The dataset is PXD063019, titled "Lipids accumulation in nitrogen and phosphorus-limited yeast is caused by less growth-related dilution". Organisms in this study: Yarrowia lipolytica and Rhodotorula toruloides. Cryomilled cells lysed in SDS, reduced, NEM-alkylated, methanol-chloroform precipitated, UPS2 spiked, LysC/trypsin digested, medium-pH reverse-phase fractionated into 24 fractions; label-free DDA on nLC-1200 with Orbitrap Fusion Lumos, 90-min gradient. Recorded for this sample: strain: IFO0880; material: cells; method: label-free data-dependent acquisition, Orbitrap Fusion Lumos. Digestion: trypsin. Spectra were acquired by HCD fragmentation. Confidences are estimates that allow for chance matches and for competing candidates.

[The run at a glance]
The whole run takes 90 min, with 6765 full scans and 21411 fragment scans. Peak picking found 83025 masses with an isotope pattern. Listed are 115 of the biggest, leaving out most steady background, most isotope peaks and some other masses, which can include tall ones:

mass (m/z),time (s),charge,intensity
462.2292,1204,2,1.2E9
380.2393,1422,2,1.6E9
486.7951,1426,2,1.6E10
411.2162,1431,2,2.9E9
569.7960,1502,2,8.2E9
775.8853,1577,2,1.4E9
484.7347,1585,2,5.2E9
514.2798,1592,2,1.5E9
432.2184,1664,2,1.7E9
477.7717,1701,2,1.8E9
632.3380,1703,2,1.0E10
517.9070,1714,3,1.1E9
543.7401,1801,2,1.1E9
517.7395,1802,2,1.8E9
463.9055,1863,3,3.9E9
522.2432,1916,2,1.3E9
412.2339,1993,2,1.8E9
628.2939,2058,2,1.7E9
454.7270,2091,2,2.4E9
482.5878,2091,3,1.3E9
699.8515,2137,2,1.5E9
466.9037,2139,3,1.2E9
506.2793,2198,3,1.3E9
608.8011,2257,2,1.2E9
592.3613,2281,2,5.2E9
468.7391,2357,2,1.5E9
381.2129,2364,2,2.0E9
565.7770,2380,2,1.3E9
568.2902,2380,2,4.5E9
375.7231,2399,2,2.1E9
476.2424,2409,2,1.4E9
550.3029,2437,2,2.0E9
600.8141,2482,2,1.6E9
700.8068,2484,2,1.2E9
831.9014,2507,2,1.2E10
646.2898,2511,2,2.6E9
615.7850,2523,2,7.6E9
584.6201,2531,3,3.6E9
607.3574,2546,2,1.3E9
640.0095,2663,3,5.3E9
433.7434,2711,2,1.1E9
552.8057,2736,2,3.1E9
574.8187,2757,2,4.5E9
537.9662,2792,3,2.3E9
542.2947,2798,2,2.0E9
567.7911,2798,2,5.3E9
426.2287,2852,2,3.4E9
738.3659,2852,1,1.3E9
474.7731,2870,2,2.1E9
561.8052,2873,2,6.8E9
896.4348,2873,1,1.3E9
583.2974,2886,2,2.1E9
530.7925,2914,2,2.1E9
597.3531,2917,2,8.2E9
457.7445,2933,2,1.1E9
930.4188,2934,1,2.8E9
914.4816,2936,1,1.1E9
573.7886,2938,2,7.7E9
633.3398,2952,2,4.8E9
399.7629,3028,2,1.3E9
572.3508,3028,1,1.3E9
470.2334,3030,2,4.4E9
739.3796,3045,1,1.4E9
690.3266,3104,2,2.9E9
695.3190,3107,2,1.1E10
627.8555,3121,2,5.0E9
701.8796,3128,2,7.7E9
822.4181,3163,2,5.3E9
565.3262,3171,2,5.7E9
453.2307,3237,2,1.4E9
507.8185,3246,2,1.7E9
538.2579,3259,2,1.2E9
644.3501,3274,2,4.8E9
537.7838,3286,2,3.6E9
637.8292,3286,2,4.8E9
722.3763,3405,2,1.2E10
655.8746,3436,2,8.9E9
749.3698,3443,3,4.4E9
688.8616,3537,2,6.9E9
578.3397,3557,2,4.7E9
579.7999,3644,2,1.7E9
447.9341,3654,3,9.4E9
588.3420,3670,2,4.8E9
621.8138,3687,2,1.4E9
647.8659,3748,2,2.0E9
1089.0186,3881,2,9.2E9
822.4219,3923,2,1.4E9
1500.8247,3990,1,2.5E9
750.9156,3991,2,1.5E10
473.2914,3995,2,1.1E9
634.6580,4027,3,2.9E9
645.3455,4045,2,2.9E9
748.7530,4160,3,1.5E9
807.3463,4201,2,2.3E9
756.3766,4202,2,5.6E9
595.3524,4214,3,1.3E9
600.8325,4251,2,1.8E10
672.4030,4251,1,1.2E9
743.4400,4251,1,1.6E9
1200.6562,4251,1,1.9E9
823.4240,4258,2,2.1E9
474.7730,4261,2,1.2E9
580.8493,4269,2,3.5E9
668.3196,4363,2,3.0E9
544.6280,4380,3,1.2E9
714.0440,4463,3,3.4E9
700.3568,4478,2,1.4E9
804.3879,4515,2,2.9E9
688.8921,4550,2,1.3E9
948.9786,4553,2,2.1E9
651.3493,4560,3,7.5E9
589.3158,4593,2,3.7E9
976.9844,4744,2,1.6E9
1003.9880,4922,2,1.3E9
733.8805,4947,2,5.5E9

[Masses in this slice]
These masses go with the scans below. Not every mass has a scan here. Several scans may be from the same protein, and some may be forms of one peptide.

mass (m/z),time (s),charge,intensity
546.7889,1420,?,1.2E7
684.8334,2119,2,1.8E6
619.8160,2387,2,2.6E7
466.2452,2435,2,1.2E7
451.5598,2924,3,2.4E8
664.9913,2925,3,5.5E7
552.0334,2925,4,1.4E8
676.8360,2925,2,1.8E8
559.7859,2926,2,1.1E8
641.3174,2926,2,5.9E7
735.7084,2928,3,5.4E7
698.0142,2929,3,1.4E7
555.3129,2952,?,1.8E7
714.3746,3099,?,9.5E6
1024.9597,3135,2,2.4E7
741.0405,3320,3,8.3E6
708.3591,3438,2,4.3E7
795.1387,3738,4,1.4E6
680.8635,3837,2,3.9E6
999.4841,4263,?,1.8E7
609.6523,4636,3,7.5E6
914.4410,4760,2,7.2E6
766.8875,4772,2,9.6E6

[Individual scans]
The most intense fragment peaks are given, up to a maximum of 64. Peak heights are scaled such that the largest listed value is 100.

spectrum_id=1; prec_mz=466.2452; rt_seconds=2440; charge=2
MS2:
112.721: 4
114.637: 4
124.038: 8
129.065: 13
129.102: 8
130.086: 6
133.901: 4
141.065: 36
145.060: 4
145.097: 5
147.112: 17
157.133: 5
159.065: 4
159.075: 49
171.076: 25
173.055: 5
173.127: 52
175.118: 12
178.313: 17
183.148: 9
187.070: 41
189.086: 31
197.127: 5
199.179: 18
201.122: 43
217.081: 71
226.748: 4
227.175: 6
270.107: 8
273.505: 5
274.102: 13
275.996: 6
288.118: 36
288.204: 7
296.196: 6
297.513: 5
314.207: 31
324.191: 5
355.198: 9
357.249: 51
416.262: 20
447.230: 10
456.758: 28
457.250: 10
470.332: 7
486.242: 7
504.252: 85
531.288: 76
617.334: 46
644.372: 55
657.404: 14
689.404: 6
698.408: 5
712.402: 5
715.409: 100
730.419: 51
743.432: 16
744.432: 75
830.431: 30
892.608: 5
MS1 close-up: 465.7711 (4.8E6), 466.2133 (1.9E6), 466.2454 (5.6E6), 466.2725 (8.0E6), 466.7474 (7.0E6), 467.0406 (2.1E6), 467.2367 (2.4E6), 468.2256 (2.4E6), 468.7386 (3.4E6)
Peptide: TDALDQLR (0.99)
From: BY PROTMAP: gi|472587622|gb|EMS25118.1| kinesin family member 4/7/21/27 [Rhodosporidium toruloides NP11] gi|647398671|emb|CDR42794.1| RHTO0S07e04192g1_1 [Rhodosporidium toruloides] (FGENESH: predicted gene_7.112, A0A0K3CKY8)
Ion assignments:
y1 +R 175.118
y2 +L 288.204
y3 +Q 416.262
y4 +D 531.288
y5 +L 644.372
y6 +A 715.409
y7 +D 830.431
b2 +TD 217.081
b3 +A 288.118
b3-H2O 270.107
a2 189.086
prec-H2O(2+) 457.250

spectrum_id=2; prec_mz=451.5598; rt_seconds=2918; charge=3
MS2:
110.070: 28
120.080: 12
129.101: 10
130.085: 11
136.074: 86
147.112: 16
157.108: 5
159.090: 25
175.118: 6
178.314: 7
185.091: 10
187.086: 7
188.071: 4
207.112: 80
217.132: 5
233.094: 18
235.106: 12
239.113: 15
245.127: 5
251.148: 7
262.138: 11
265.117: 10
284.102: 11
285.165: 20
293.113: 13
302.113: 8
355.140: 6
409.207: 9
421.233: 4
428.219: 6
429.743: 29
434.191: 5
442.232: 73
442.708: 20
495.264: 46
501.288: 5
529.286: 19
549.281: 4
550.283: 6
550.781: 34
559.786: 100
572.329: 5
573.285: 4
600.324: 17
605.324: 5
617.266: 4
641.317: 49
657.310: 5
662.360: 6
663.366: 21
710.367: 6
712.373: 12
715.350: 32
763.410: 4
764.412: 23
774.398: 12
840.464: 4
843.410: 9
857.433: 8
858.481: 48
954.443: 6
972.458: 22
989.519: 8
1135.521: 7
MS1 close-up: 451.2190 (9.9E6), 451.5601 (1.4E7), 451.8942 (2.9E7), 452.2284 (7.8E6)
Peptide: AYEMPRPVFDK (0.99)
From: FGENESH: predicted gene_2.382 protein (FGENESH: predicted gene_2.382, A0A0K3C9N9)
Ion assignments:
y1 +K 147.112
y2 +D 262.138
y3 +F 409.207
y5 +PV 605.324
y7 +PR 858.481
y7(2+) 429.743
y8 +M 989.519
y8(2+) 495.264
y9(2+) +E 559.786
y10(2+) +Y 641.317
b2 +AY 235.106
y1-H2O 129.101
y1-NH3 130.085
y7-H2O 840.464
y7-NH3(2+) 421.233
y9-H2O(2+) 550.781
a2 207.112
int(YE-CO) 265.117
int(YE) 293.113
int(PRPVFD) 712.373
imm(F) 120.080
imm(Y) 136.074

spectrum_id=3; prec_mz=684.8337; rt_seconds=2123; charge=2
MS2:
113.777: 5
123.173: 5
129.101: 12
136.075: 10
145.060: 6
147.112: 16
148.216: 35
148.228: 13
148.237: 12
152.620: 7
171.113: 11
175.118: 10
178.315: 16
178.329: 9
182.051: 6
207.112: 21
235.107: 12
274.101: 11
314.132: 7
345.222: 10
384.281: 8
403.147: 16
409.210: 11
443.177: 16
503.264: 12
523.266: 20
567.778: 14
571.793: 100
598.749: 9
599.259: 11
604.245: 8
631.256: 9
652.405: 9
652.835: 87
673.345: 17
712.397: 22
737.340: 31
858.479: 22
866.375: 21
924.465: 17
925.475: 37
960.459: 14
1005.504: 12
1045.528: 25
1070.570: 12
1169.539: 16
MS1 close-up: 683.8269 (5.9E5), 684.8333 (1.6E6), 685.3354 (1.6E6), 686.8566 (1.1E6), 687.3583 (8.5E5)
Relative to scan 2, this peptide measures about 16.00 Da heavier. Recurring here: scan 2's b2, y1, y3 and y7. Moved by the same mass, divided by the ion's charge: scan 2's y8 to 1005.504, y8(2+) to 503.264, y9(2+) to 567.778.
Peptide: AYEM[Oxidation]PRPVFDK (0.99)
From: FGENESH: predicted gene_2.382 protein (FGENESH: predicted gene_2.382, A0A0K3C9N9)
Ion assignments:
y1 +K 147.112
y3 +FD 409.210
y7 858.479
y8 +M[Oxidation] 1005.504
y8(2+) 503.264
y9(2+) +E 567.778
b2 +AY 235.107
b8 960.459
y1-H2O 129.101
a2 207.112
prec-CH4SO(2+) 652.835
imm(Y) 136.075

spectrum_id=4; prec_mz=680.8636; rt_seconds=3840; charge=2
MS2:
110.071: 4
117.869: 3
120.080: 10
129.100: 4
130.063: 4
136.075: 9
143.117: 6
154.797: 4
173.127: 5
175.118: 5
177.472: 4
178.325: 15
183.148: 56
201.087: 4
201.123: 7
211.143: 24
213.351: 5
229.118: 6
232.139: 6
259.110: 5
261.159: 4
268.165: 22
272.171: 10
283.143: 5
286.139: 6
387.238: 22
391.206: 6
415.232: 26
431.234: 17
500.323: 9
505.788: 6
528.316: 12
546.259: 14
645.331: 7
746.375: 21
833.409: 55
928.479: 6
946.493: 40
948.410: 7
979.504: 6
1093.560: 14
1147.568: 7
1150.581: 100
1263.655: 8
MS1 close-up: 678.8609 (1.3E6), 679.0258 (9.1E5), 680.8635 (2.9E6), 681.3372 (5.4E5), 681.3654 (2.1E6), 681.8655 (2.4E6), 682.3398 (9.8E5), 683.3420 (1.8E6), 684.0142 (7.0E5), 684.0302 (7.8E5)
Peptide: PIGFLSTVDAQGR (0.99)
From: FGENESH: predicted gene_2.382 protein (FGENESH: predicted gene_2.382, A0A0K3C9N9)
Ion assignments:
y1 +R 175.118
y2 +G 232.139
y4 +AQ 431.234
y5 +D 546.259
y6 +V 645.331
y7 +T 746.375
y8 +S 833.409
y9 +L 946.493
y10 +F 1093.560
y11 +G 1150.581
y12 +I 1263.655
b2 +PI 211.143
b3 +G 268.165
b4 +F 415.232
b5 +L 528.316
y9-H2O 928.479
a2 183.148
a4 387.238
a5 500.323
int(LS-CO) 173.127
int(LS) 201.123
int(FL) 261.159
int(VDA) 286.139
imm(F) 120.080

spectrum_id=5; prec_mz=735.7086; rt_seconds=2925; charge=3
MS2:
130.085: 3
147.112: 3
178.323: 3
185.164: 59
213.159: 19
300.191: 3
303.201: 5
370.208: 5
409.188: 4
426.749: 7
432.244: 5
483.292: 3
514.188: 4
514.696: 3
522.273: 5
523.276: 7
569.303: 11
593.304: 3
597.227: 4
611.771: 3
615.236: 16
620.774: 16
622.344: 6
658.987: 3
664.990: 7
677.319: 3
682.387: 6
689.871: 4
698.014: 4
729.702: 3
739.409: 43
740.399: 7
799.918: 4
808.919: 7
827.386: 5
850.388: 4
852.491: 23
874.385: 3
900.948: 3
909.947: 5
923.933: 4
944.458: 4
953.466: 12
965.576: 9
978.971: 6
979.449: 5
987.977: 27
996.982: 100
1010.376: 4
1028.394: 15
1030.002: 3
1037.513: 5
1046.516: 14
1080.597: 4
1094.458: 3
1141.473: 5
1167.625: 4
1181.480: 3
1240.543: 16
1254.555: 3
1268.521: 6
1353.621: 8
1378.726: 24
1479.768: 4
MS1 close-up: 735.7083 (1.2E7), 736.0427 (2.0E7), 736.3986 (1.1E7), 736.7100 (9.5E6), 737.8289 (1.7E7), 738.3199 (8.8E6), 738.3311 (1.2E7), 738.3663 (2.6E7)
Peptide: LVSSSDHTPNSDLLGLHEGVK (0.99)
From: GrpE protein homolog (FGENESH: predicted gene_6.96, A0A0K3CEG9)
Ion assignments:
y1 +K 147.112
y3 +GV 303.201
y4 +E 432.244
y5 +H 569.303
y6 +L 682.387
y7 +G 739.409
y7(2+) 370.208
y8 +L 852.491
y8(2+) 426.749
y9 +L 965.576
y9(2+) 483.292
y10 +D 1080.597
y11 +S 1167.625
y13 +PN 1378.726
y13(2+) 689.871
y14 +T 1479.768
y14(2+) 740.399
y15(2+) +H 808.919
y17(2+) +SD 909.947
y18(2+) +S 953.466
y19(2+) +S 996.982
y19(3+) 664.990
y20(2+) +V 1046.516
y20(3+) 698.014
b2 +LV 213.159
b3 +S 300.191
b8 827.386
b12 1240.543
b12(2+) 620.774
b13 +L 1353.621
b13(2+) 677.319
b20(2+) 1030.002
y1-NH3 130.085
y15-H2O(2+) 799.918
y17-H2O(2+) 900.948
y18-H2O(2+) 944.458
y19-H2O(2+) 987.977
y20-H2O(2+) 1037.513
b12-H2O(2+) 611.771
a2 185.164
prec-H2O(3+) 729.702

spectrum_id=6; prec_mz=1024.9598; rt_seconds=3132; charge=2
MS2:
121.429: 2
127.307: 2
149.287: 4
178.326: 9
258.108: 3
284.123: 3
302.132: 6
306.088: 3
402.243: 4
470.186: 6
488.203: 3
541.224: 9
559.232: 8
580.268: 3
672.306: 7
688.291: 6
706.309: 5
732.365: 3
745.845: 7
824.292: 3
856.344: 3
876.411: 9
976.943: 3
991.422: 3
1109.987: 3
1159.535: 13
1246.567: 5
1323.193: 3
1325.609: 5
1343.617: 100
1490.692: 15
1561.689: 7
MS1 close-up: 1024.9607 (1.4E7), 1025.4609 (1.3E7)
Peptide: DAATEAFPSPADGSSAGDNLR (0.90)
From: BY PROTMAP: gi|472587622|gb|EMS25118.1| kinesin family member 4/7/21/27 [Rhodosporidium toruloides NP11] gi|647398671|emb|CDR42794.1| RHTO0S07e04192g1_1 [Rhodosporidium toruloides] (FGENESH: predicted gene_7.112, A0A0K3CKY8)
Ion assignments:
y3 +NLR 402.243
y7 732.365
y9 +GS 876.411
y12 +PAD 1159.535
y12(2+) 580.268
y13 +S 1246.567
y14 +P 1343.617
y14(2+) 672.306
y15 +F 1490.692
y15(2+) 745.845
b3 +DAA 258.108
b5 +TE 488.203
b6 +A 559.232
b7 +F 706.309
y14-H2O 1325.609
b5-H2O 470.186
b6-H2O 541.224
b7-H2O 688.291
int(PAD) 284.123
int(ATE) 302.132

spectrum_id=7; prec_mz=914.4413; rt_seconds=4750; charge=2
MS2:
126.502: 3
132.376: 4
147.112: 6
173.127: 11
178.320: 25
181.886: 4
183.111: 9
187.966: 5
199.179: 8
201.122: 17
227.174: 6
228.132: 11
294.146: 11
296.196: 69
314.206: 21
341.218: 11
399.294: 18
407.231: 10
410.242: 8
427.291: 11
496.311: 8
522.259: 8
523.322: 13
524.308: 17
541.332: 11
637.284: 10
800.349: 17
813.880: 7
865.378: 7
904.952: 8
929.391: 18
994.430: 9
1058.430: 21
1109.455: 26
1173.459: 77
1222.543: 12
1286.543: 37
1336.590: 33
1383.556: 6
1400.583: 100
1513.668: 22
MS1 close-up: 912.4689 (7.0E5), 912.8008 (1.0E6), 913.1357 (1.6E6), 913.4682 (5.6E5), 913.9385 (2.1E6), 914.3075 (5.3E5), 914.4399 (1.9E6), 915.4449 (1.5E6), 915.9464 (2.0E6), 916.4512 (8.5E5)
Peptide: not identified

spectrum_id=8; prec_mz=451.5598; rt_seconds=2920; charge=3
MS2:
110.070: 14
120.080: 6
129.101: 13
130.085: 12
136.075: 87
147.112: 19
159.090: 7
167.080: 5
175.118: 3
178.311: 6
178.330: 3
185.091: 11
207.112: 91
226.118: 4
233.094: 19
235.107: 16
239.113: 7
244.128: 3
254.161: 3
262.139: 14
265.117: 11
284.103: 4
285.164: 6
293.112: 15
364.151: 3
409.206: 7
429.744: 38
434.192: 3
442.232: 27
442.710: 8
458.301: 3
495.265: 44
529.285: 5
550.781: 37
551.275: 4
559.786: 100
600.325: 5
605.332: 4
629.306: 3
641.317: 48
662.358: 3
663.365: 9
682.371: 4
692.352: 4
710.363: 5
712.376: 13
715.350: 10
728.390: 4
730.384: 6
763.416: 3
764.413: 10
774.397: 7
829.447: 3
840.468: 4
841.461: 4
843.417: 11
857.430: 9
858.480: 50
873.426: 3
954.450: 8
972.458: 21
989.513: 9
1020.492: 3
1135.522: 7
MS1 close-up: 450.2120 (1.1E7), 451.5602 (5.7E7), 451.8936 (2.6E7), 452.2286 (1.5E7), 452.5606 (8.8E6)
Same precursor as scan 2 and at about the same time. Recurring here: that scan's y3, y5, y7, y7(2+), y8, y8(2+), y9(2+) and y10(2+).
Peptide: AYEMPRPVFDK (0.99)
From: FGENESH: predicted gene_2.382 protein (FGENESH: predicted gene_2.382, A0A0K3C9N9)
Ion assignments:
y1 +K 147.112
y2 +D 262.139
y3 +F 409.206
y5 +PV 605.332
y7 +PR 858.480
y7(2+) 429.744
y8 +M 989.513
y8(2+) 495.265
y9(2+) +E 559.786
y10(2+) +Y 641.317
b2 +AY 235.107
b3 +E 364.151
y1-H2O 129.101
y1-NH3 130.085
y2-H2O 244.128
y7-H2O 840.468
y7-NH3 841.461
y9-H2O(2+) 550.781
y9-NH3(2+) 551.275
a2 207.112
int(PR) 254.161
int(YE-CO) 265.117
int(YE) 293.112
int(PRPVFD) 712.376
imm(F) 120.080
imm(Y) 136.075

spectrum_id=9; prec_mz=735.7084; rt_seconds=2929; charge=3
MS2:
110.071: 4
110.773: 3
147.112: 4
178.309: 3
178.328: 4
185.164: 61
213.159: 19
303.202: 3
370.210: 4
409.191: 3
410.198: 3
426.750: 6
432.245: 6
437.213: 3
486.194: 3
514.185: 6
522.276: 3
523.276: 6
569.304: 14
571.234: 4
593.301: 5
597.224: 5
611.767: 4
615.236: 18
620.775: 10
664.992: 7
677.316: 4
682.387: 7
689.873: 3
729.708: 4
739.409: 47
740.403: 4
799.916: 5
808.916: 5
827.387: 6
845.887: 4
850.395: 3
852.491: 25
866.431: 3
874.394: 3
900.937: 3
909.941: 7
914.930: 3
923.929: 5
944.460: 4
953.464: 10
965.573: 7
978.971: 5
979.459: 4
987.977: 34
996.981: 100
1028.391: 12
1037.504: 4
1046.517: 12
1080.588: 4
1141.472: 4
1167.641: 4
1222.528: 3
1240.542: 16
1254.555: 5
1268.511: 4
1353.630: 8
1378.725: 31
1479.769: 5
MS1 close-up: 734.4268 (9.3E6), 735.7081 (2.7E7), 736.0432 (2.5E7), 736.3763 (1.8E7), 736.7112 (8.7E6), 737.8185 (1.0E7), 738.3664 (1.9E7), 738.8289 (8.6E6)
The same precursor as scan 5 and at about the same time. Recurring here: that scan's y13(2+), y14, y15(2+), y17(2+), y18(2+), y19(2+), y19(3+) and y20(2+).
Peptide: LVSSSDHTPNSDLLGLHEGVK (0.99)
From: GrpE protein homolog (FGENESH: predicted gene_6.96, A0A0K3CEG9)
Ion assignments:
y1 +K 147.112
y3 +GV 303.202
y4 +E 432.245
y5 +H 569.304
y6 +L 682.387
y7 +G 739.409
y7(2+) 370.210
y8 +L 852.491
y8(2+) 426.750
y9 +L 965.573
y10 +D 1080.588
y11 +S 1167.641
y13 +PN 1378.725
y13(2+) 689.873
y14 +T 1479.769
y15(2+) +H 808.916
y16(2+) +D 866.431
y17(2+) +S 909.941
y18(2+) +S 953.464
y19(2+) +S 996.981
y19(3+) 664.992
y20(2+) +V 1046.517
b2 +LV 213.159
b8 827.387
b12 1240.542
b12(2+) 620.775
b13 +L 1353.630
b13(2+) 677.316
y15-H2O(2+) 799.916
y17-H2O(2+) 900.937
y18-H2O(2+) 944.460
y19-H2O(2+) 987.977
y20-H2O(2+) 1037.504
b12-H2O 1222.528
b12-H2O(2+) 611.767
a2 185.164
prec-H2O(3+) 729.708
int(GLHE) 437.213
imm(H) 110.071

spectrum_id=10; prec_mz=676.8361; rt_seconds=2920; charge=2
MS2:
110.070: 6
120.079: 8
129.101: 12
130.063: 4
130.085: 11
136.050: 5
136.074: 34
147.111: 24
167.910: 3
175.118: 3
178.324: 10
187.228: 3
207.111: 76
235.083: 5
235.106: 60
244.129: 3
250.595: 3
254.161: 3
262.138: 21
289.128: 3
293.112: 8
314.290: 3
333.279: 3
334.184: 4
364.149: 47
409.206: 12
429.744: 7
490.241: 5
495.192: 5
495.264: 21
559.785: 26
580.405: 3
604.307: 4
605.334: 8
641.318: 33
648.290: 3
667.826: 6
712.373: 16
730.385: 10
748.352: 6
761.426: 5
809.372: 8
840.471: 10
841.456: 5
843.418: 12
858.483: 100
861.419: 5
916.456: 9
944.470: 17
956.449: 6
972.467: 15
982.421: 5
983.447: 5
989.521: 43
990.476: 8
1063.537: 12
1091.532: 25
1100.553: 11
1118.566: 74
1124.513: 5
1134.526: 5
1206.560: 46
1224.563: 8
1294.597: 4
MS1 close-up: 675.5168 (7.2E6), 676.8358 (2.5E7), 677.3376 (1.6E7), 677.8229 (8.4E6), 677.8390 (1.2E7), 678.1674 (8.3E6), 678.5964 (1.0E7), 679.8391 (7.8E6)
The same neutral mass as scan 2, in a different charge state and at about the same time. Shared peaks include that scan's y3, y5, y7, y7(2+), y8, y8(2+), y9(2+) and y10(2+).
Peptide: AYEMPRPVFDK (0.99)
From: FGENESH: predicted gene_2.382 protein (FGENESH: predicted gene_2.382, A0A0K3C9N9)
Ion assignments:
y1 +K 147.111
y2 +D 262.138
y3 +F 409.206
y5 +PV 605.334
y6 +R 761.426
y7 +P 858.483
y7(2+) 429.744
y8 +M 989.521
y8(2+) 495.264
y9 +E 1118.566
y9(2+) 559.785
y10(2+) +Y 641.318
b2 +AY 235.106
b3 +E 364.149
b4 +M 495.192
b6 +PR 748.352
b8 +PV 944.470
b9 +F 1091.532
b10 +D 1206.560
y1-H2O 129.101
y1-NH3 130.085
y2-H2O 244.129
y7-H2O 840.471
y7-NH3 841.456
y9-H2O 1100.553
a2 207.111
a9 1063.537
prec-H2O(2+) 667.826
int(PR) 254.161
int(YE) 293.112
int(PRPVFD) 712.373
imm(F) 120.079
imm(Y) 136.074

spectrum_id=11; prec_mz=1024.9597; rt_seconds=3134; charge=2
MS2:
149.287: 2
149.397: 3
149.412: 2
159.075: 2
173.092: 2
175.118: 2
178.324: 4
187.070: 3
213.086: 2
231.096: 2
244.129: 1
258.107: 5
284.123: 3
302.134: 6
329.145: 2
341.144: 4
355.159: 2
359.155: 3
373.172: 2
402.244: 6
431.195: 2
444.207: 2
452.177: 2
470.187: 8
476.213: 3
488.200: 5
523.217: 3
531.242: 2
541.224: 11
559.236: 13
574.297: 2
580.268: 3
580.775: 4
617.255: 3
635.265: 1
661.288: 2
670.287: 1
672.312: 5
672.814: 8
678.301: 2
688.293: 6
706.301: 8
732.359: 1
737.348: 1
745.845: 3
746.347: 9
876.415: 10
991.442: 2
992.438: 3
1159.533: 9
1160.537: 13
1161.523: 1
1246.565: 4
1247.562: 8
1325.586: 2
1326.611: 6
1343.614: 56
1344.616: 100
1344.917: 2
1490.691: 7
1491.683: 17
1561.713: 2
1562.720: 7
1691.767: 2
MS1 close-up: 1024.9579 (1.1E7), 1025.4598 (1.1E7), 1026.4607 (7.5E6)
The same precursor as scan 6 and at about the same time. The peaks in common include that scan's y9, y12, y12(2+), y13, y14, y14(2+), y15 and y15(2+).
Peptide: DAATEAFPSPADGSSAGDNLR (0.99)
From: BY PROTMAP: gi|472587622|gb|EMS25118.1| kinesin family member 4/7/21/27 [Rhodosporidium toruloides NP11] gi|647398671|emb|CDR42794.1| RHTO0S07e04192g1_1 [Rhodosporidium toruloides] (FGENESH: predicted gene_7.112, A0A0K3CKY8)
Ion assignments:
y1 +R 175.118
y3 +NL 402.244
y5 +GD 574.297
y7 +SA 732.359
y9 +GS 876.415
y10 +D 991.442
y12 +PA 1159.533
y12(2+) 580.268
y13 +S 1246.565
y14 +P 1343.614
y14(2+) 672.312
y15 +F 1490.691
y15(2+) 745.845
y16 +A 1561.713
b2 +DA 187.070
b3 +A 258.107
b4 +T 359.155
b5 +E 488.200
b6 +A 559.236
b7 +F 706.301
b4-H2O 341.144
b5-H2O 470.187
b6-H2O 541.224
b7-H2O 688.293
a2 159.075
a6 531.242
int(AT) 173.092
int(TE-H2O) 213.086
int(TE) 231.096
int(AAT) 244.129
int(PAD) 284.123
int(ATE) 302.134
int(AATE) 373.172
y12(2+) 13C 580.775
y14(2+) 13C 672.814
y12 13C 1160.537

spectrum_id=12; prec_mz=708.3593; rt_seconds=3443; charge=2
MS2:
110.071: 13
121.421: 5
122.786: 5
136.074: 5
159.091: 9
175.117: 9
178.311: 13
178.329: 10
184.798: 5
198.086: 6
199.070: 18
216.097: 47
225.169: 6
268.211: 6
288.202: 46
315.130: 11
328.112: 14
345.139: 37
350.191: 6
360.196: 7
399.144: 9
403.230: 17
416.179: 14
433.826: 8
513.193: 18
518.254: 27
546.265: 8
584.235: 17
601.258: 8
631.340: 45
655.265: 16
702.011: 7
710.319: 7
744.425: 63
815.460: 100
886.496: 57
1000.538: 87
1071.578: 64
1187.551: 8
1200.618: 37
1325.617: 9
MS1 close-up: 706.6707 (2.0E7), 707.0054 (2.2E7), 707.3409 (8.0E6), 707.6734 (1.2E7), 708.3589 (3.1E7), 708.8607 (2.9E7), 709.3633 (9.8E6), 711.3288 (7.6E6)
Peptide: TNEANAALIDDLR (0.99)
From: BY PROTMAP: gi|472587622|gb|EMS25118.1| kinesin family member 4/7/21/27 [Rhodosporidium toruloides NP11] gi|647398671|emb|CDR42794.1| RHTO0S07e04192g1_1 [Rhodosporidium toruloides] (FGENESH: predicted gene_7.112, A0A0K3CKY8)
Ion assignments:
y1 +R 175.117
y2 +L 288.202
y3 +D 403.230
y4 +D 518.254
y5 +I 631.340
y6 +L 744.425
y7 +A 815.460
y8 +A 886.496
y9 +N 1000.538
y10 +A 1071.578
y11 +E 1200.618
b2 +TN 216.097
b3 +E 345.139
b4 +A 416.179
b6 +NA 601.258
b2-H2O 198.086
b2-NH3 199.070
b3-NH3 328.112
b5-NH3 513.193
b6-NH3 584.235
b7-NH3 655.265
int(NEA) 315.130

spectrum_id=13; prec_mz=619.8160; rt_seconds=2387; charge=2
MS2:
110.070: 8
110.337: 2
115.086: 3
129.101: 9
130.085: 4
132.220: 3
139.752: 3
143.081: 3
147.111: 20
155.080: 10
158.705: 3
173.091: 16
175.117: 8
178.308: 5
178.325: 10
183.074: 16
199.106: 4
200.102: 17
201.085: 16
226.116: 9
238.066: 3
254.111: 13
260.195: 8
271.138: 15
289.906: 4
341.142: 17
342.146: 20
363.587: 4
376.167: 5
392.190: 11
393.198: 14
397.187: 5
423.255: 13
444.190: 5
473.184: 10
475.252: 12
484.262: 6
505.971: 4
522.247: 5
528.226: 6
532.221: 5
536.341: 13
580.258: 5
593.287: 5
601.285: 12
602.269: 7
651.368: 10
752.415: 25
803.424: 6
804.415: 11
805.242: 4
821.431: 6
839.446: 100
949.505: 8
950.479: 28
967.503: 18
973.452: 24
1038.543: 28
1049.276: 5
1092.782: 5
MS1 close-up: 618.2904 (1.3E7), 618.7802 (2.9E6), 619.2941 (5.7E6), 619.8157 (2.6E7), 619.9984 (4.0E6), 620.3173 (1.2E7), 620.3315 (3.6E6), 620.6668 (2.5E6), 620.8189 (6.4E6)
Peptide: EAAQSTDLYIK (0.99)
From: BY PROTMAP: gi|472587622|gb|EMS25118.1| kinesin family member 4/7/21/27 [Rhodosporidium toruloides NP11] gi|647398671|emb|CDR42794.1| RHTO0S07e04192g1_1 [Rhodosporidium toruloides] (FGENESH: predicted gene_7.112, A0A0K3CKY8)
Ion assignments:
y1 +K 147.111
y2 +I 260.195
y3 +Y 423.255
y4 +L 536.341
y5 +D 651.368
y6 +T 752.415
y7 +S 839.446
y8 +Q 967.503
y8(2+) 484.262
y9 +A 1038.543
b2 +EA 201.085
y1-H2O 129.101
y1-NH3 130.085
y7-H2O 821.431
y8-NH3 950.479
y8-H2O(2+) 475.252
b2-H2O 183.074
b3-H2O 254.111
a2 173.091
int(AA-CO) 115.086
int(AA) 143.081
int(AQ) 200.102
int(AAQ) 271.138

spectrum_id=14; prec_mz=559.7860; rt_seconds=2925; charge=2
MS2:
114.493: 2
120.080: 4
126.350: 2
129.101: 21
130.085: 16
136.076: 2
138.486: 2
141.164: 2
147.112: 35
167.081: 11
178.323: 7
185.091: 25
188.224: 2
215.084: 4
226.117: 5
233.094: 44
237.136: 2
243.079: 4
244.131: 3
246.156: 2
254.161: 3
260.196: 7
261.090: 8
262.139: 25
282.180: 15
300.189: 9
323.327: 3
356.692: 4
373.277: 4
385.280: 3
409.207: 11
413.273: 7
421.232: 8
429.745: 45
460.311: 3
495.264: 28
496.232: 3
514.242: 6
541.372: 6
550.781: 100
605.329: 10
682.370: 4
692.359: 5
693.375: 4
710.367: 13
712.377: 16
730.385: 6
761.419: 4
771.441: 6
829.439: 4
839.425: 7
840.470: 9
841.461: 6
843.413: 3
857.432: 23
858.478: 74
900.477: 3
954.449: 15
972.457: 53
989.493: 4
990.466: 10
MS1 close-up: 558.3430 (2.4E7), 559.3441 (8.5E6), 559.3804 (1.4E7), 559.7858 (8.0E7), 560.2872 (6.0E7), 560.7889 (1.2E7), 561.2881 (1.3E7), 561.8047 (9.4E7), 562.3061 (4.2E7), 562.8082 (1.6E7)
Against scan 2, the neutral mass is about 234.10 Da lighter. The two peak together, so the shorter may have broken off the longer in the ion source. The peaks in common include that scan's y1, y2, y3, y5, y7, y7(2+) and y8(2+).
Peptide: EMPRPVFDK (0.99)
From: FGENESH: predicted gene_2.382 protein (FGENESH: predicted gene_2.382, A0A0K3C9N9)
Ion assignments:
y1 +K 147.112
y2 +D 262.139
y3 +F 409.207
y5 +PV 605.329
y7 +PR 858.478
y7(2+) 429.745
y8(2+) +M 495.264
b2 +EM 261.090
b4 +PR 514.242
b6 +PV 710.367
b7 +F 857.432
b8 +D 972.457
y1-H2O 129.101
y1-NH3 130.085
y2-H2O 244.131
y7-H2O 840.470
y7-NH3 841.461
y7-NH3(2+) 421.232
b2-H2O 243.079
b4-H2O 496.232
b6-H2O 692.359
b7-H2O 839.425
b8-H2O 954.449
a2 233.094
a6 682.370
a7 829.439
prec-H2O(2+) 550.781
int(PR) 254.161
int(PRPVFD) 712.377
imm(F) 120.080

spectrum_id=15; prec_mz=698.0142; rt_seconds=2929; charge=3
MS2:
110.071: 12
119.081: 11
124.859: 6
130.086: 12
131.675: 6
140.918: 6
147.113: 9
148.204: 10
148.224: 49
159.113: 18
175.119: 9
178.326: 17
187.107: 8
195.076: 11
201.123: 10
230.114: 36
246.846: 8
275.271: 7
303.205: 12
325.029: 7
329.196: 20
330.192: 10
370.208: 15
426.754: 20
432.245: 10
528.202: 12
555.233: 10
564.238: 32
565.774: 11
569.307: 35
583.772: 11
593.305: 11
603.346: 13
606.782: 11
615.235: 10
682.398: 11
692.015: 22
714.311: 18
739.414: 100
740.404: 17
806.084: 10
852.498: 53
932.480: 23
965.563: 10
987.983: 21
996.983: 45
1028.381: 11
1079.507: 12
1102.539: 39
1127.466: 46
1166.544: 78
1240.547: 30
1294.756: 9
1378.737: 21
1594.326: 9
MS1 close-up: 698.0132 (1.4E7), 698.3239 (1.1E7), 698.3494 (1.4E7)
Against scan 9, the neutral mass is about 113.08 Da lighter. The two peak together, so the shorter may have broken off the longer in the ion source. Shared peaks include scan 9's y5, y6, y7, y7(2+), y8, y8(2+), y13 and y19(2+). Moved by the same mass, divided by the ion's charge: that scan's b8 to 714.311 (b7 here), b12 to 1127.466 (b11 here), b12(2+) to 564.238 (b11(2+) here), b13 to 1240.547 (b12 here).
Peptide: VSSSDHTPNSDLLGLHEGVK (0.99)
From: GrpE protein homolog (FGENESH: predicted gene_6.96, A0A0K3CEG9)
Ion assignments:
y1 +K 147.113
y3 +GV 303.205
y4 +E 432.245
y5 +H 569.307
y6 +L 682.398
y7 +G 739.414
y7(2+) 370.208
y8 +L 852.498
y8(2+) 426.754
y13 1378.737
y14(2+) +T 740.404
y19(2+) 996.983
b2 +VS 187.107
b7 714.311
b11 1127.466
b11(2+) 564.238
b12 +L 1240.547
y1-NH3 130.086
y19-H2O(2+) 987.983
b11-H2O(2+) 555.233
a2 159.113
prec-H2O(3+) 692.015
imm(H) 110.071

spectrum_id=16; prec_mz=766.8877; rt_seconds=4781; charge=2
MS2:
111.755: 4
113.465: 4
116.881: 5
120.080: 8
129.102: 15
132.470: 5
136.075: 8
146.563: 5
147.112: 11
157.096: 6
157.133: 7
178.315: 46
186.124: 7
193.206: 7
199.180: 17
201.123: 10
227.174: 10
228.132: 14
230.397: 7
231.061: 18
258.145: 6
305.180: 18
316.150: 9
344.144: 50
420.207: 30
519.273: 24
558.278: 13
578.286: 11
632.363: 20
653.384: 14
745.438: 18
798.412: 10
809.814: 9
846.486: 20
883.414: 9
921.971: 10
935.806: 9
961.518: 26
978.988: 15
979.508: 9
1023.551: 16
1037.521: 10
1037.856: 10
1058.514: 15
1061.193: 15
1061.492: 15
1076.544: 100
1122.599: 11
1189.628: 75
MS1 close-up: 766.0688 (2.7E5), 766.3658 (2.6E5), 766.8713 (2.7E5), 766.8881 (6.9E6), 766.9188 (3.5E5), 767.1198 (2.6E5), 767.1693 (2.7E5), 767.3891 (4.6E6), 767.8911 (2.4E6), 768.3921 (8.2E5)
Peptide: DDIIDDTLLVDTGK (0.99)
From: FGENESH: predicted gene_2.382 protein (FGENESH: predicted gene_2.382, A0A0K3C9N9)
Ion assignments:
y1 +K 147.112
y3 +TG 305.180
y4 +D 420.207
y5 +V 519.273
y6 +L 632.363
y7 +L 745.438
y8 +T 846.486
y9 +D 961.518
y10 +D 1076.544
y11 +I 1189.628
b2 +DD 231.061
b3 +I 344.144
y1-H2O 129.102
y2-H2O 186.124
b8-H2O 883.414
a3 316.150
int(II-CO) 199.180
int(II) 227.174

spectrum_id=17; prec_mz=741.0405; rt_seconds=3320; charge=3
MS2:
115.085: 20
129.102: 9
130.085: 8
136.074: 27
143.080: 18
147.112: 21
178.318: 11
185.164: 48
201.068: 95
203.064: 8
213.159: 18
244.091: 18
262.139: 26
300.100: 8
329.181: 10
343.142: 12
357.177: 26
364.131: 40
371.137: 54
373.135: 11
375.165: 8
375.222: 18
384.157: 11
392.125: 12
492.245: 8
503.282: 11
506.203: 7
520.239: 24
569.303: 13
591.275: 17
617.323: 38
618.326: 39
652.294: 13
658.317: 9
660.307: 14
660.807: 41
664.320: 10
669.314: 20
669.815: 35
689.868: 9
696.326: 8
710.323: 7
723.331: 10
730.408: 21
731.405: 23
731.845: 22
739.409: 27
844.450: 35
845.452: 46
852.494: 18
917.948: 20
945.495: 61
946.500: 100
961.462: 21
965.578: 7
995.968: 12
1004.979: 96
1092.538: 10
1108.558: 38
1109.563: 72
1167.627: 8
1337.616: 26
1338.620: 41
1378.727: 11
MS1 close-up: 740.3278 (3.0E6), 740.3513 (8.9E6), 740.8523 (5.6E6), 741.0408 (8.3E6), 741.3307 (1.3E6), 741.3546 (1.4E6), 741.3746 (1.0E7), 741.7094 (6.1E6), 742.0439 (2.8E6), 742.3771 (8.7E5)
Compared with scan 5, the neutral mass is about 16.00 Da heavier. Recurring here: scan 5's y1, y5, y7, y8, y9, y11, y13 and y13(2+). Shifted by that mass, divided by the ion's charge: scan 5's y17(2+) to 917.948, y18(2+) to 961.462, y19(2+) to 1004.979.
Peptide: LVSSSDH[Oxidation]TPNSDLLGLHEGVK (0.70)
From: GrpE protein homolog (FGENESH: predicted gene_6.96, A0A0K3CEG9), if the peptide is right
Ion assignments:
y1 +K 147.112
y5 569.303
y7 +GL 739.409
y8 +L 852.494
y9 +L 965.578
y11 +SD 1167.627
y13 +PN 1378.727
y13(2+) 689.868
y17(2+) 917.948
y18(2+) +S 961.462
y19(2+) +S 1004.979
b2 +LV 213.159
y1-H2O 129.102
y1-NH3 130.085
y19-H2O(2+) 995.968
a2 185.164

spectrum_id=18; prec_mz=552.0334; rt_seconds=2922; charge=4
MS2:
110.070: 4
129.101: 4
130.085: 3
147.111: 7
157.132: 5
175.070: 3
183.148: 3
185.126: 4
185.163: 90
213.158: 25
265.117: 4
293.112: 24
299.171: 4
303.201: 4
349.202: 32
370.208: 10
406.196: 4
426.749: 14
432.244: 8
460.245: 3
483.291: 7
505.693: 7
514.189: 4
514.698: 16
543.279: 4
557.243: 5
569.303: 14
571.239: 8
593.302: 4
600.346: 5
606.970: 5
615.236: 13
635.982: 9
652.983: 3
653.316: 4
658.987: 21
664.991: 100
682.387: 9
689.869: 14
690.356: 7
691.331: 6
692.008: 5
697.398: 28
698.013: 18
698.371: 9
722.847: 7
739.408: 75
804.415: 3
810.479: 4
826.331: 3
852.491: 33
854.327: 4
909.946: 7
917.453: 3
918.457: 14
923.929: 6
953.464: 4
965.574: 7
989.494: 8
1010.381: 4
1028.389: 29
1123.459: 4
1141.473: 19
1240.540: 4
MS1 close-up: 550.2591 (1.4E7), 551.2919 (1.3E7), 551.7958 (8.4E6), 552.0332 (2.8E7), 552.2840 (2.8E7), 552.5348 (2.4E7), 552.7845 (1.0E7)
The same neutral mass as scan 5, at another charge and at about the same time. The peaks in common include scan 5's y8(2+), y9, y9(2+), y13(2+), y17(2+), y18(2+), y19(3+) and y20(3+).
Peptide: LVSSSDHTPNSDLLGLHEGVK (0.99)
From: GrpE protein homolog (FGENESH: predicted gene_6.96, A0A0K3CEG9)
Ion assignments:
y1 +K 147.111
y3 +GV 303.201
y4 +E 432.244
y5 +H 569.303
y6 +L 682.387
y7 +G 739.408
y7(2+) 370.208
y8 +L 852.491
y8(2+) 426.749
y9 +L 965.574
y9(2+) 483.291
y13(2+) 689.869
y13(3+) 460.245
y17(2+) 909.946
y17(3+) 606.970
y18(2+) +S 953.464
y18(3+) 635.982
y19(3+) +S 664.991
y20(3+) +V 698.013
b2 +LV 213.158
b12 1240.540
y1-H2O 129.101
y1-NH3 130.085
a2 185.163
int(SS) 175.070
imm(H) 110.070

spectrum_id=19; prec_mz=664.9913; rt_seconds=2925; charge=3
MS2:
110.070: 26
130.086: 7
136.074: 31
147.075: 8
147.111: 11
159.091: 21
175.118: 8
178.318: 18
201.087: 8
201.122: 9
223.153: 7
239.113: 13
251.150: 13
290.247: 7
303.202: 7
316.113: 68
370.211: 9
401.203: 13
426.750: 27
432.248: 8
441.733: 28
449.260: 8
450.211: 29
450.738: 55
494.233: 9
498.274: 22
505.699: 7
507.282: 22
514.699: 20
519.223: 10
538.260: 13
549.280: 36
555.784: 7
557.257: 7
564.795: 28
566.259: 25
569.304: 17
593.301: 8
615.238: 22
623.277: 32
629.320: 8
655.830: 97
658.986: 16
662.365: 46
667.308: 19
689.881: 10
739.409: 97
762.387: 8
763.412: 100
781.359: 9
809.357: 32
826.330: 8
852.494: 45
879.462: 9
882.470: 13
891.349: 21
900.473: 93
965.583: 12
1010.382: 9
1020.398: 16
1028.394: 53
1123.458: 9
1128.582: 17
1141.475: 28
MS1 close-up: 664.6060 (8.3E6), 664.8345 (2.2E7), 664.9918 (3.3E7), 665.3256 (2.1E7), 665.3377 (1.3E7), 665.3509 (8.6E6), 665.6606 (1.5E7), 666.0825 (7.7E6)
Against scan 15, the neutral mass is about 99.07 Da lighter. Recurring here: that scan's y1, y3, y4, y5, y7, y7(2+), y8 and y8(2+). Shifted by that mass, divided by the ion's charge: scan 15's b7 to 615.238 (b6 here), b11 to 1028.394 (b10 here), b11(2+) to 514.699 (b10(2+) here), b12 to 1141.475 (b11 here).
Peptide: SSSDHTPNSDLLGLHEGVK (0.99)
From: GrpE protein homolog (FGENESH: predicted gene_6.96, A0A0K3CEG9)
Ion assignments:
y1 +K 147.111
y3 +GV 303.202
y4 +E 432.248
y5 +H 569.304
y7 +GL 739.409
y7(2+) 370.211
y8 +L 852.494
y8(2+) 426.750
y9 +L 965.583
b6 615.238
b8 +PN 826.330
b10 +SD 1028.394
b10(2+) 514.699
b11 +L 1141.475
b15(2+) 781.359
y1-NH3 130.086
b10-H2O 1010.382
b10-H2O(2+) 505.699
b11-H2O 1123.458
a2 147.075
prec-H2O(3+) 658.986
int(HTPN) 450.211
imm(H) 110.070

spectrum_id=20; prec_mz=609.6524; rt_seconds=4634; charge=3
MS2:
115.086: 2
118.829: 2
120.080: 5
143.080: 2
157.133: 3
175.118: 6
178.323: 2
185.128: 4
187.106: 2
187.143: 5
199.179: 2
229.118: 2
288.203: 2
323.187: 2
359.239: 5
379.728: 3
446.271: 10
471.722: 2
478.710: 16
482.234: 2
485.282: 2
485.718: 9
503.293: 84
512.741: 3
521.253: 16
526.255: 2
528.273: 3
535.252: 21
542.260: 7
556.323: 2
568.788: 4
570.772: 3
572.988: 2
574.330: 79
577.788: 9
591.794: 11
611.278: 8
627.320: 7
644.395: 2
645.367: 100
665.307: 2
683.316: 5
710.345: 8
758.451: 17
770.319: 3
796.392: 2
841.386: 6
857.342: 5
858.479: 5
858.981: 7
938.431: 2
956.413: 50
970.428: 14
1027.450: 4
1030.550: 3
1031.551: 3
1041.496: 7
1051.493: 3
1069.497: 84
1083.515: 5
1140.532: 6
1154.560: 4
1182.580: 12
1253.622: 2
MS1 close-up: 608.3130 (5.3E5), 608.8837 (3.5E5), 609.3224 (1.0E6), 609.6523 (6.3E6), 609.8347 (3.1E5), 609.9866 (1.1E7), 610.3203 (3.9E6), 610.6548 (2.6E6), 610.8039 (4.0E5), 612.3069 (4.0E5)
Peptide: VSSAHEVMDLLAAGSALR (0.99)
From: BY PROTMAP: gi|472587622|gb|EMS25118.1| kinesin family member 4/7/21/27 [Rhodosporidium toruloides NP11] gi|647398671|emb|CDR42794.1| RHTO0S07e04192g1_1 [Rhodosporidium toruloides] (FGENESH: predicted gene_7.112, A0A0K3CKY8)
Ion assignments:
y1 +R 175.118
y2 +L 288.203
y3 +A 359.239
y4 +S 446.271
y5 +G 503.293
y6 +A 574.330
y7 +A 645.367
y7(2+) 323.187
y8 +L 758.451
y8(2+) 379.728
b2 +VS 187.106
b5 +SAH 482.234
b6 +E 611.278
b7 +V 710.345
b8 +M 841.386
b9 +D 956.413
b9(2+) 478.710
b10 +L 1069.497
b10(2+) 535.252
b11 +L 1182.580
b11(2+) 591.794
b12 +A 1253.622
y5-H2O 485.282
y6-H2O 556.323
b10-H2O 1051.493
a10 1041.496
int(AA-CO) 115.086
int(AA) 143.080
int(LA-CO) 157.133
int(LA) 185.128
int(EV) 229.118

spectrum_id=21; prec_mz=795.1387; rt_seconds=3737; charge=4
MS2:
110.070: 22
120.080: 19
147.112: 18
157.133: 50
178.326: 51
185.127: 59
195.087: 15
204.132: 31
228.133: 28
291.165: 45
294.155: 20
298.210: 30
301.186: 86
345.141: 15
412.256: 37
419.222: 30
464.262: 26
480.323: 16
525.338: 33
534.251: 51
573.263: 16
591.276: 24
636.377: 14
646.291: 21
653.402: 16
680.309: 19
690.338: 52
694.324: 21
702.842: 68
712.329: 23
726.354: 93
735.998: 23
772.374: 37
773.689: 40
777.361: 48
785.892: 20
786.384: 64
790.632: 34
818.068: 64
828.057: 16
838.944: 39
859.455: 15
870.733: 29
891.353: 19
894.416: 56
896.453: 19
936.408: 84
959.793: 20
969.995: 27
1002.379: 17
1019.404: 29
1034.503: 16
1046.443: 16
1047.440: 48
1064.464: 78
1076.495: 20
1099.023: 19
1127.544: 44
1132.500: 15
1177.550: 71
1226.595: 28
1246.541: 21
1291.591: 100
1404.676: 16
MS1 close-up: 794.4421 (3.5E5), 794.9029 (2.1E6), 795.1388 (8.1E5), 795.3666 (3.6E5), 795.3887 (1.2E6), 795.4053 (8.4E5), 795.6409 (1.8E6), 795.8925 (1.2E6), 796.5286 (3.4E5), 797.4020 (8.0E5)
Peptide: HGVVAFDPTGEQ[Deamidated]FDPNRHEALYQAPVPGK (0.98)
From: GrpE protein homolog (FGENESH: predicted gene_6.96, A0A0K3CEG9)
Ion assignments:
y1 +K 147.112
y2 +G 204.132
y3 +P 301.186
y8 859.455
y15(2+) 838.944
y16(2+) +D 896.453
y17(2+) +F 969.995
y18(2+) +Q[Deamidated] 1034.503
y19(2+) +E 1099.023
y20(2+) +G 1127.544
y22(2+) +PT 1226.595
y22(3+) 818.068
b2 +HG 195.087
b3 +V 294.155
b5 +VA 464.262
b7 +FD 726.354
b19(3+) 712.329
b20(3+) +A 735.998
b21(3+) +L 773.689
b22(3+) +Y 828.057
b23(3+) +Q 870.733
b24(3+) +A 894.416
b26(3+) +PV 959.793
prec-H2O(4+) 790.632
imm(H) 110.070
imm(F) 120.080

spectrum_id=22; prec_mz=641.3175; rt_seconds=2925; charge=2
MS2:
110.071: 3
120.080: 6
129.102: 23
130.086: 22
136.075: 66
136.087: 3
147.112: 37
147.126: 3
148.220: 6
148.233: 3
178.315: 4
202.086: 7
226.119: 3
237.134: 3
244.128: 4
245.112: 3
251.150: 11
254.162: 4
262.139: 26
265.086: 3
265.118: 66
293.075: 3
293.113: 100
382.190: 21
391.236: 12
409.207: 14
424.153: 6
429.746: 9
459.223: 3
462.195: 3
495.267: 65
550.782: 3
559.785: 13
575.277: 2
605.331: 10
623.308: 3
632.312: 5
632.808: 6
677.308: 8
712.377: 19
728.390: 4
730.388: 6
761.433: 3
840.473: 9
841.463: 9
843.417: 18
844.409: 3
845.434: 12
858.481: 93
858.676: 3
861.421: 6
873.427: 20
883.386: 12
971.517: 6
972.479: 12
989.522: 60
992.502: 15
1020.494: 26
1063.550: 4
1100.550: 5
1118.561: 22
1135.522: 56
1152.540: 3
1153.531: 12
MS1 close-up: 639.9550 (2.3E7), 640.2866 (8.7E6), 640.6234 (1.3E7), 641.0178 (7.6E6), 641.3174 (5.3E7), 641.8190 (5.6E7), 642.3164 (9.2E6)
Compared with scan 2, the neutral mass is about 71.04 Da lighter. The two peak together, so the shorter may have broken off the longer in the ion source. Shared peaks include scan 2's y2, y3, y5, y7, y7(2+), y8, y8(2+) and y9(2+).
Peptide: YEMPRPVFDK (0.99)
From: FGENESH: predicted gene_2.382 protein (FGENESH: predicted gene_2.382, A0A0K3C9N9)
Ion assignments:
y1 +K 147.112
y2 +D 262.139
y3 +F 409.207
y5 +PV 605.331
y6 +R 761.433
y7 +P 858.481
y7(2+) 429.746
y8 +M 989.522
y8(2+) 495.267
y9 +E 1118.561
y9(2+) 559.785
b2 +YE 293.113
b3 +M 424.153
b5 +PR 677.308
b7 +PV 873.427
b8 +F 1020.494
b9 +D 1135.522
y1-H2O 129.102
y1-NH3 130.086
y2-H2O 244.128
y2-NH3 245.112
y7-H2O 840.473
y7-NH3 841.463
y8-H2O 971.517
y9-H2O 1100.550
y9-H2O(2+) 550.782
a2 265.118
a7 845.434
a8 992.502
prec-H2O(2+) 632.312
prec-NH3(2+) 632.808
int(PR) 254.162
int(PVFD) 459.223
int(PRPVFD) 712.377
imm(F) 120.080
imm(Y) 136.075

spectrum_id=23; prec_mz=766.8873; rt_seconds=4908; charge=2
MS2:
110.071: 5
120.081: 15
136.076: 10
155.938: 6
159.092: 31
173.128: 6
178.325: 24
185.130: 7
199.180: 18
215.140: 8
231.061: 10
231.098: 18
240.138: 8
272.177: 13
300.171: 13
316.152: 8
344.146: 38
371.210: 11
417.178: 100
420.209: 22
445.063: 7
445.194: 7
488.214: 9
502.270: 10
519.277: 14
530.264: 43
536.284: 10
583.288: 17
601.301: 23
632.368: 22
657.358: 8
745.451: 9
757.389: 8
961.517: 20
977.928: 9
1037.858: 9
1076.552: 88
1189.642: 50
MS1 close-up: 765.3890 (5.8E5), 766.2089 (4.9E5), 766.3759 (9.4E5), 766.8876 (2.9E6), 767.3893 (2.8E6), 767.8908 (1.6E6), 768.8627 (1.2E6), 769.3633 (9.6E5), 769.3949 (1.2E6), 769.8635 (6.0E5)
The same precursor as scan 16, but 2 min later. Shared peaks include scan 16's b3, y4, y5, y6, y7, y9, y10 and y11.
Peptide: DDIIDDTLLVDTGK (0.99)
From: FGENESH: predicted gene_2.382 protein (FGENESH: predicted gene_2.382, A0A0K3C9N9)
Ion assignments:
y4 420.209
y5 +V 519.277
y6 +L 632.368
y7 +L 745.451
y9 +DT 961.517
y10 +D 1076.552
y11 +I 1189.642
b2 +DD 231.061
b3 +I 344.146
y10-NH3(2+) 530.264
a3 316.152
int(TL) 215.140
int(IDDT) 445.194

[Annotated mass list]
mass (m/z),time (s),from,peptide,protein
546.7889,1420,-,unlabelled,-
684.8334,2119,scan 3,AYEM[Oxidation]PRPVFDK,FGENESH: predicted gene_2.382 protein (A0A0K3C9N9)
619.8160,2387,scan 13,EAAQSTDLYIK,BY PROTMAP: gi|472587622|gb|EMS25118.1| kinesin family member 4/7/21/27 [Rhodosporidium toruloides NP11] gi|647398671|emb|CDR42794.1| RHTO0S07e04192g1_1 [Rhodosporidium toruloides] (A0A0K3CKY8)
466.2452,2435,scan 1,TDALDQLR,BY PROTMAP: gi|472587622|gb|EMS25118.1| kinesin family member 4/7/21/27 [Rhodosporidium toruloides NP11] gi|647398671|emb|CDR42794.1| RHTO0S07e04192g1_1 [Rhodosporidium toruloides] (A0A0K3CKY8)
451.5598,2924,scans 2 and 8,AYEMPRPVFDK,FGENESH: predicted gene_2.382 protein (A0A0K3C9N9)
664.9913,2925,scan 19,SSSDHTPNSDLLGLHEGVK,GrpE protein homolog (A0A0K3CEG9)
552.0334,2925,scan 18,LVSSSDHTPNSDLLGLHEGVK,GrpE protein homolog (A0A0K3CEG9)
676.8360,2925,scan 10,AYEMPRPVFDK,FGENESH: predicted gene_2.382 protein (A0A0K3C9N9)
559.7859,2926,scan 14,EMPRPVFDK,FGENESH: predicted gene_2.382 protein (A0A0K3C9N9)
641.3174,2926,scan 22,YEMPRPVFDK,FGENESH: predicted gene_2.382 protein (A0A0K3C9N9)
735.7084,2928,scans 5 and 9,LVSSSDHTPNSDLLGLHEGVK,GrpE protein homolog (A0A0K3CEG9)
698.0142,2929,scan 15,VSSSDHTPNSDLLGLHEGVK,GrpE protein homolog (A0A0K3CEG9)
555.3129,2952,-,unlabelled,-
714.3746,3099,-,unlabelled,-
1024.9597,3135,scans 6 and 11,DAATEAFPSPADGSSAGDNLR,BY PROTMAP: gi|472587622|gb|EMS25118.1| kinesin family member 4/7/21/27 [Rhodosporidium toruloides NP11] gi|647398671|emb|CDR42794.1| RHTO0S07e04192g1_1 [Rhodosporidium toruloides] (A0A0K3CKY8)
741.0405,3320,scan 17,LVSSSDH[Oxidation]TPNSDLLGLHEGVK (uncertain),"GrpE protein homolog (A0A0K3CEG9), if the peptide is right"
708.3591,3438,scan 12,TNEANAALIDDLR,BY PROTMAP: gi|472587622|gb|EMS25118.1| kinesin family member 4/7/21/27 [Rhodosporidium toruloides NP11] gi|647398671|emb|CDR42794.1| RHTO0S07e04192g1_1 [Rhodosporidium toruloides] (A0A0K3CKY8)
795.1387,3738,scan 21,HGVVAFDPTGEQ[Deamidated]FDPNRHEALYQAPVPGK,GrpE protein homolog (A0A0K3CEG9)
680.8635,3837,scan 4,PIGFLSTVDAQGR,FGENESH: predicted gene_2.382 protein (A0A0K3C9N9)
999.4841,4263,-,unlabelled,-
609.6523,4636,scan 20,VSSAHEVMDLLAAGSALR,BY PROTMAP: gi|472587622|gb|EMS25118.1| kinesin family member 4/7/21/27 [Rhodosporidium toruloides NP11] gi|647398671|emb|CDR42794.1| RHTO0S07e04192g1_1 [Rhodosporidium toruloides] (A0A0K3CKY8)
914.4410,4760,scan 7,unlabelled,-
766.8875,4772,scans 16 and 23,DDIIDDTLLVDTGK,FGENESH: predicted gene_2.382 protein (A0A0K3C9N9)

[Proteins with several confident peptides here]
- Scans 1, 6, 11, 12, 13 and 20: 5 peptides of BY PROTMAP: gi|472587622|gb|EMS25118.1| kinesin family member 4/7/21/27 [Rhodosporidium toruloides NP11] gi|647398671|emb|CDR42794.1| RHTO0S07e04192g1_1 [Rhodosporidium toruloides] (FGENESH: predicted gene_7.112, A0A0K3CKY8). These scans cover residues 232-249, 603-615, 665-675, 820-840 and 1475-1482 of its 2243 residues.
- Scans 2, 3, 4, 8, 10, 14, 16, 22 and 23: 5 peptides of FGENESH: predicted gene_2.382 protein (FGENESH: predicted gene_2.382, A0A0K3C9N9). These scans cover residues 100-112, 241-254 and 272-282 of its 296 residues.
- Scans 5, 9, 15, 18, 19 and 21: 4 peptides of GrpE protein homolog (FGENESH: predicted gene_6.96, A0A0K3CEG9). These scans cover residues 153-173 and 186-214 of its 246 residues. Scan 17 may belong here too.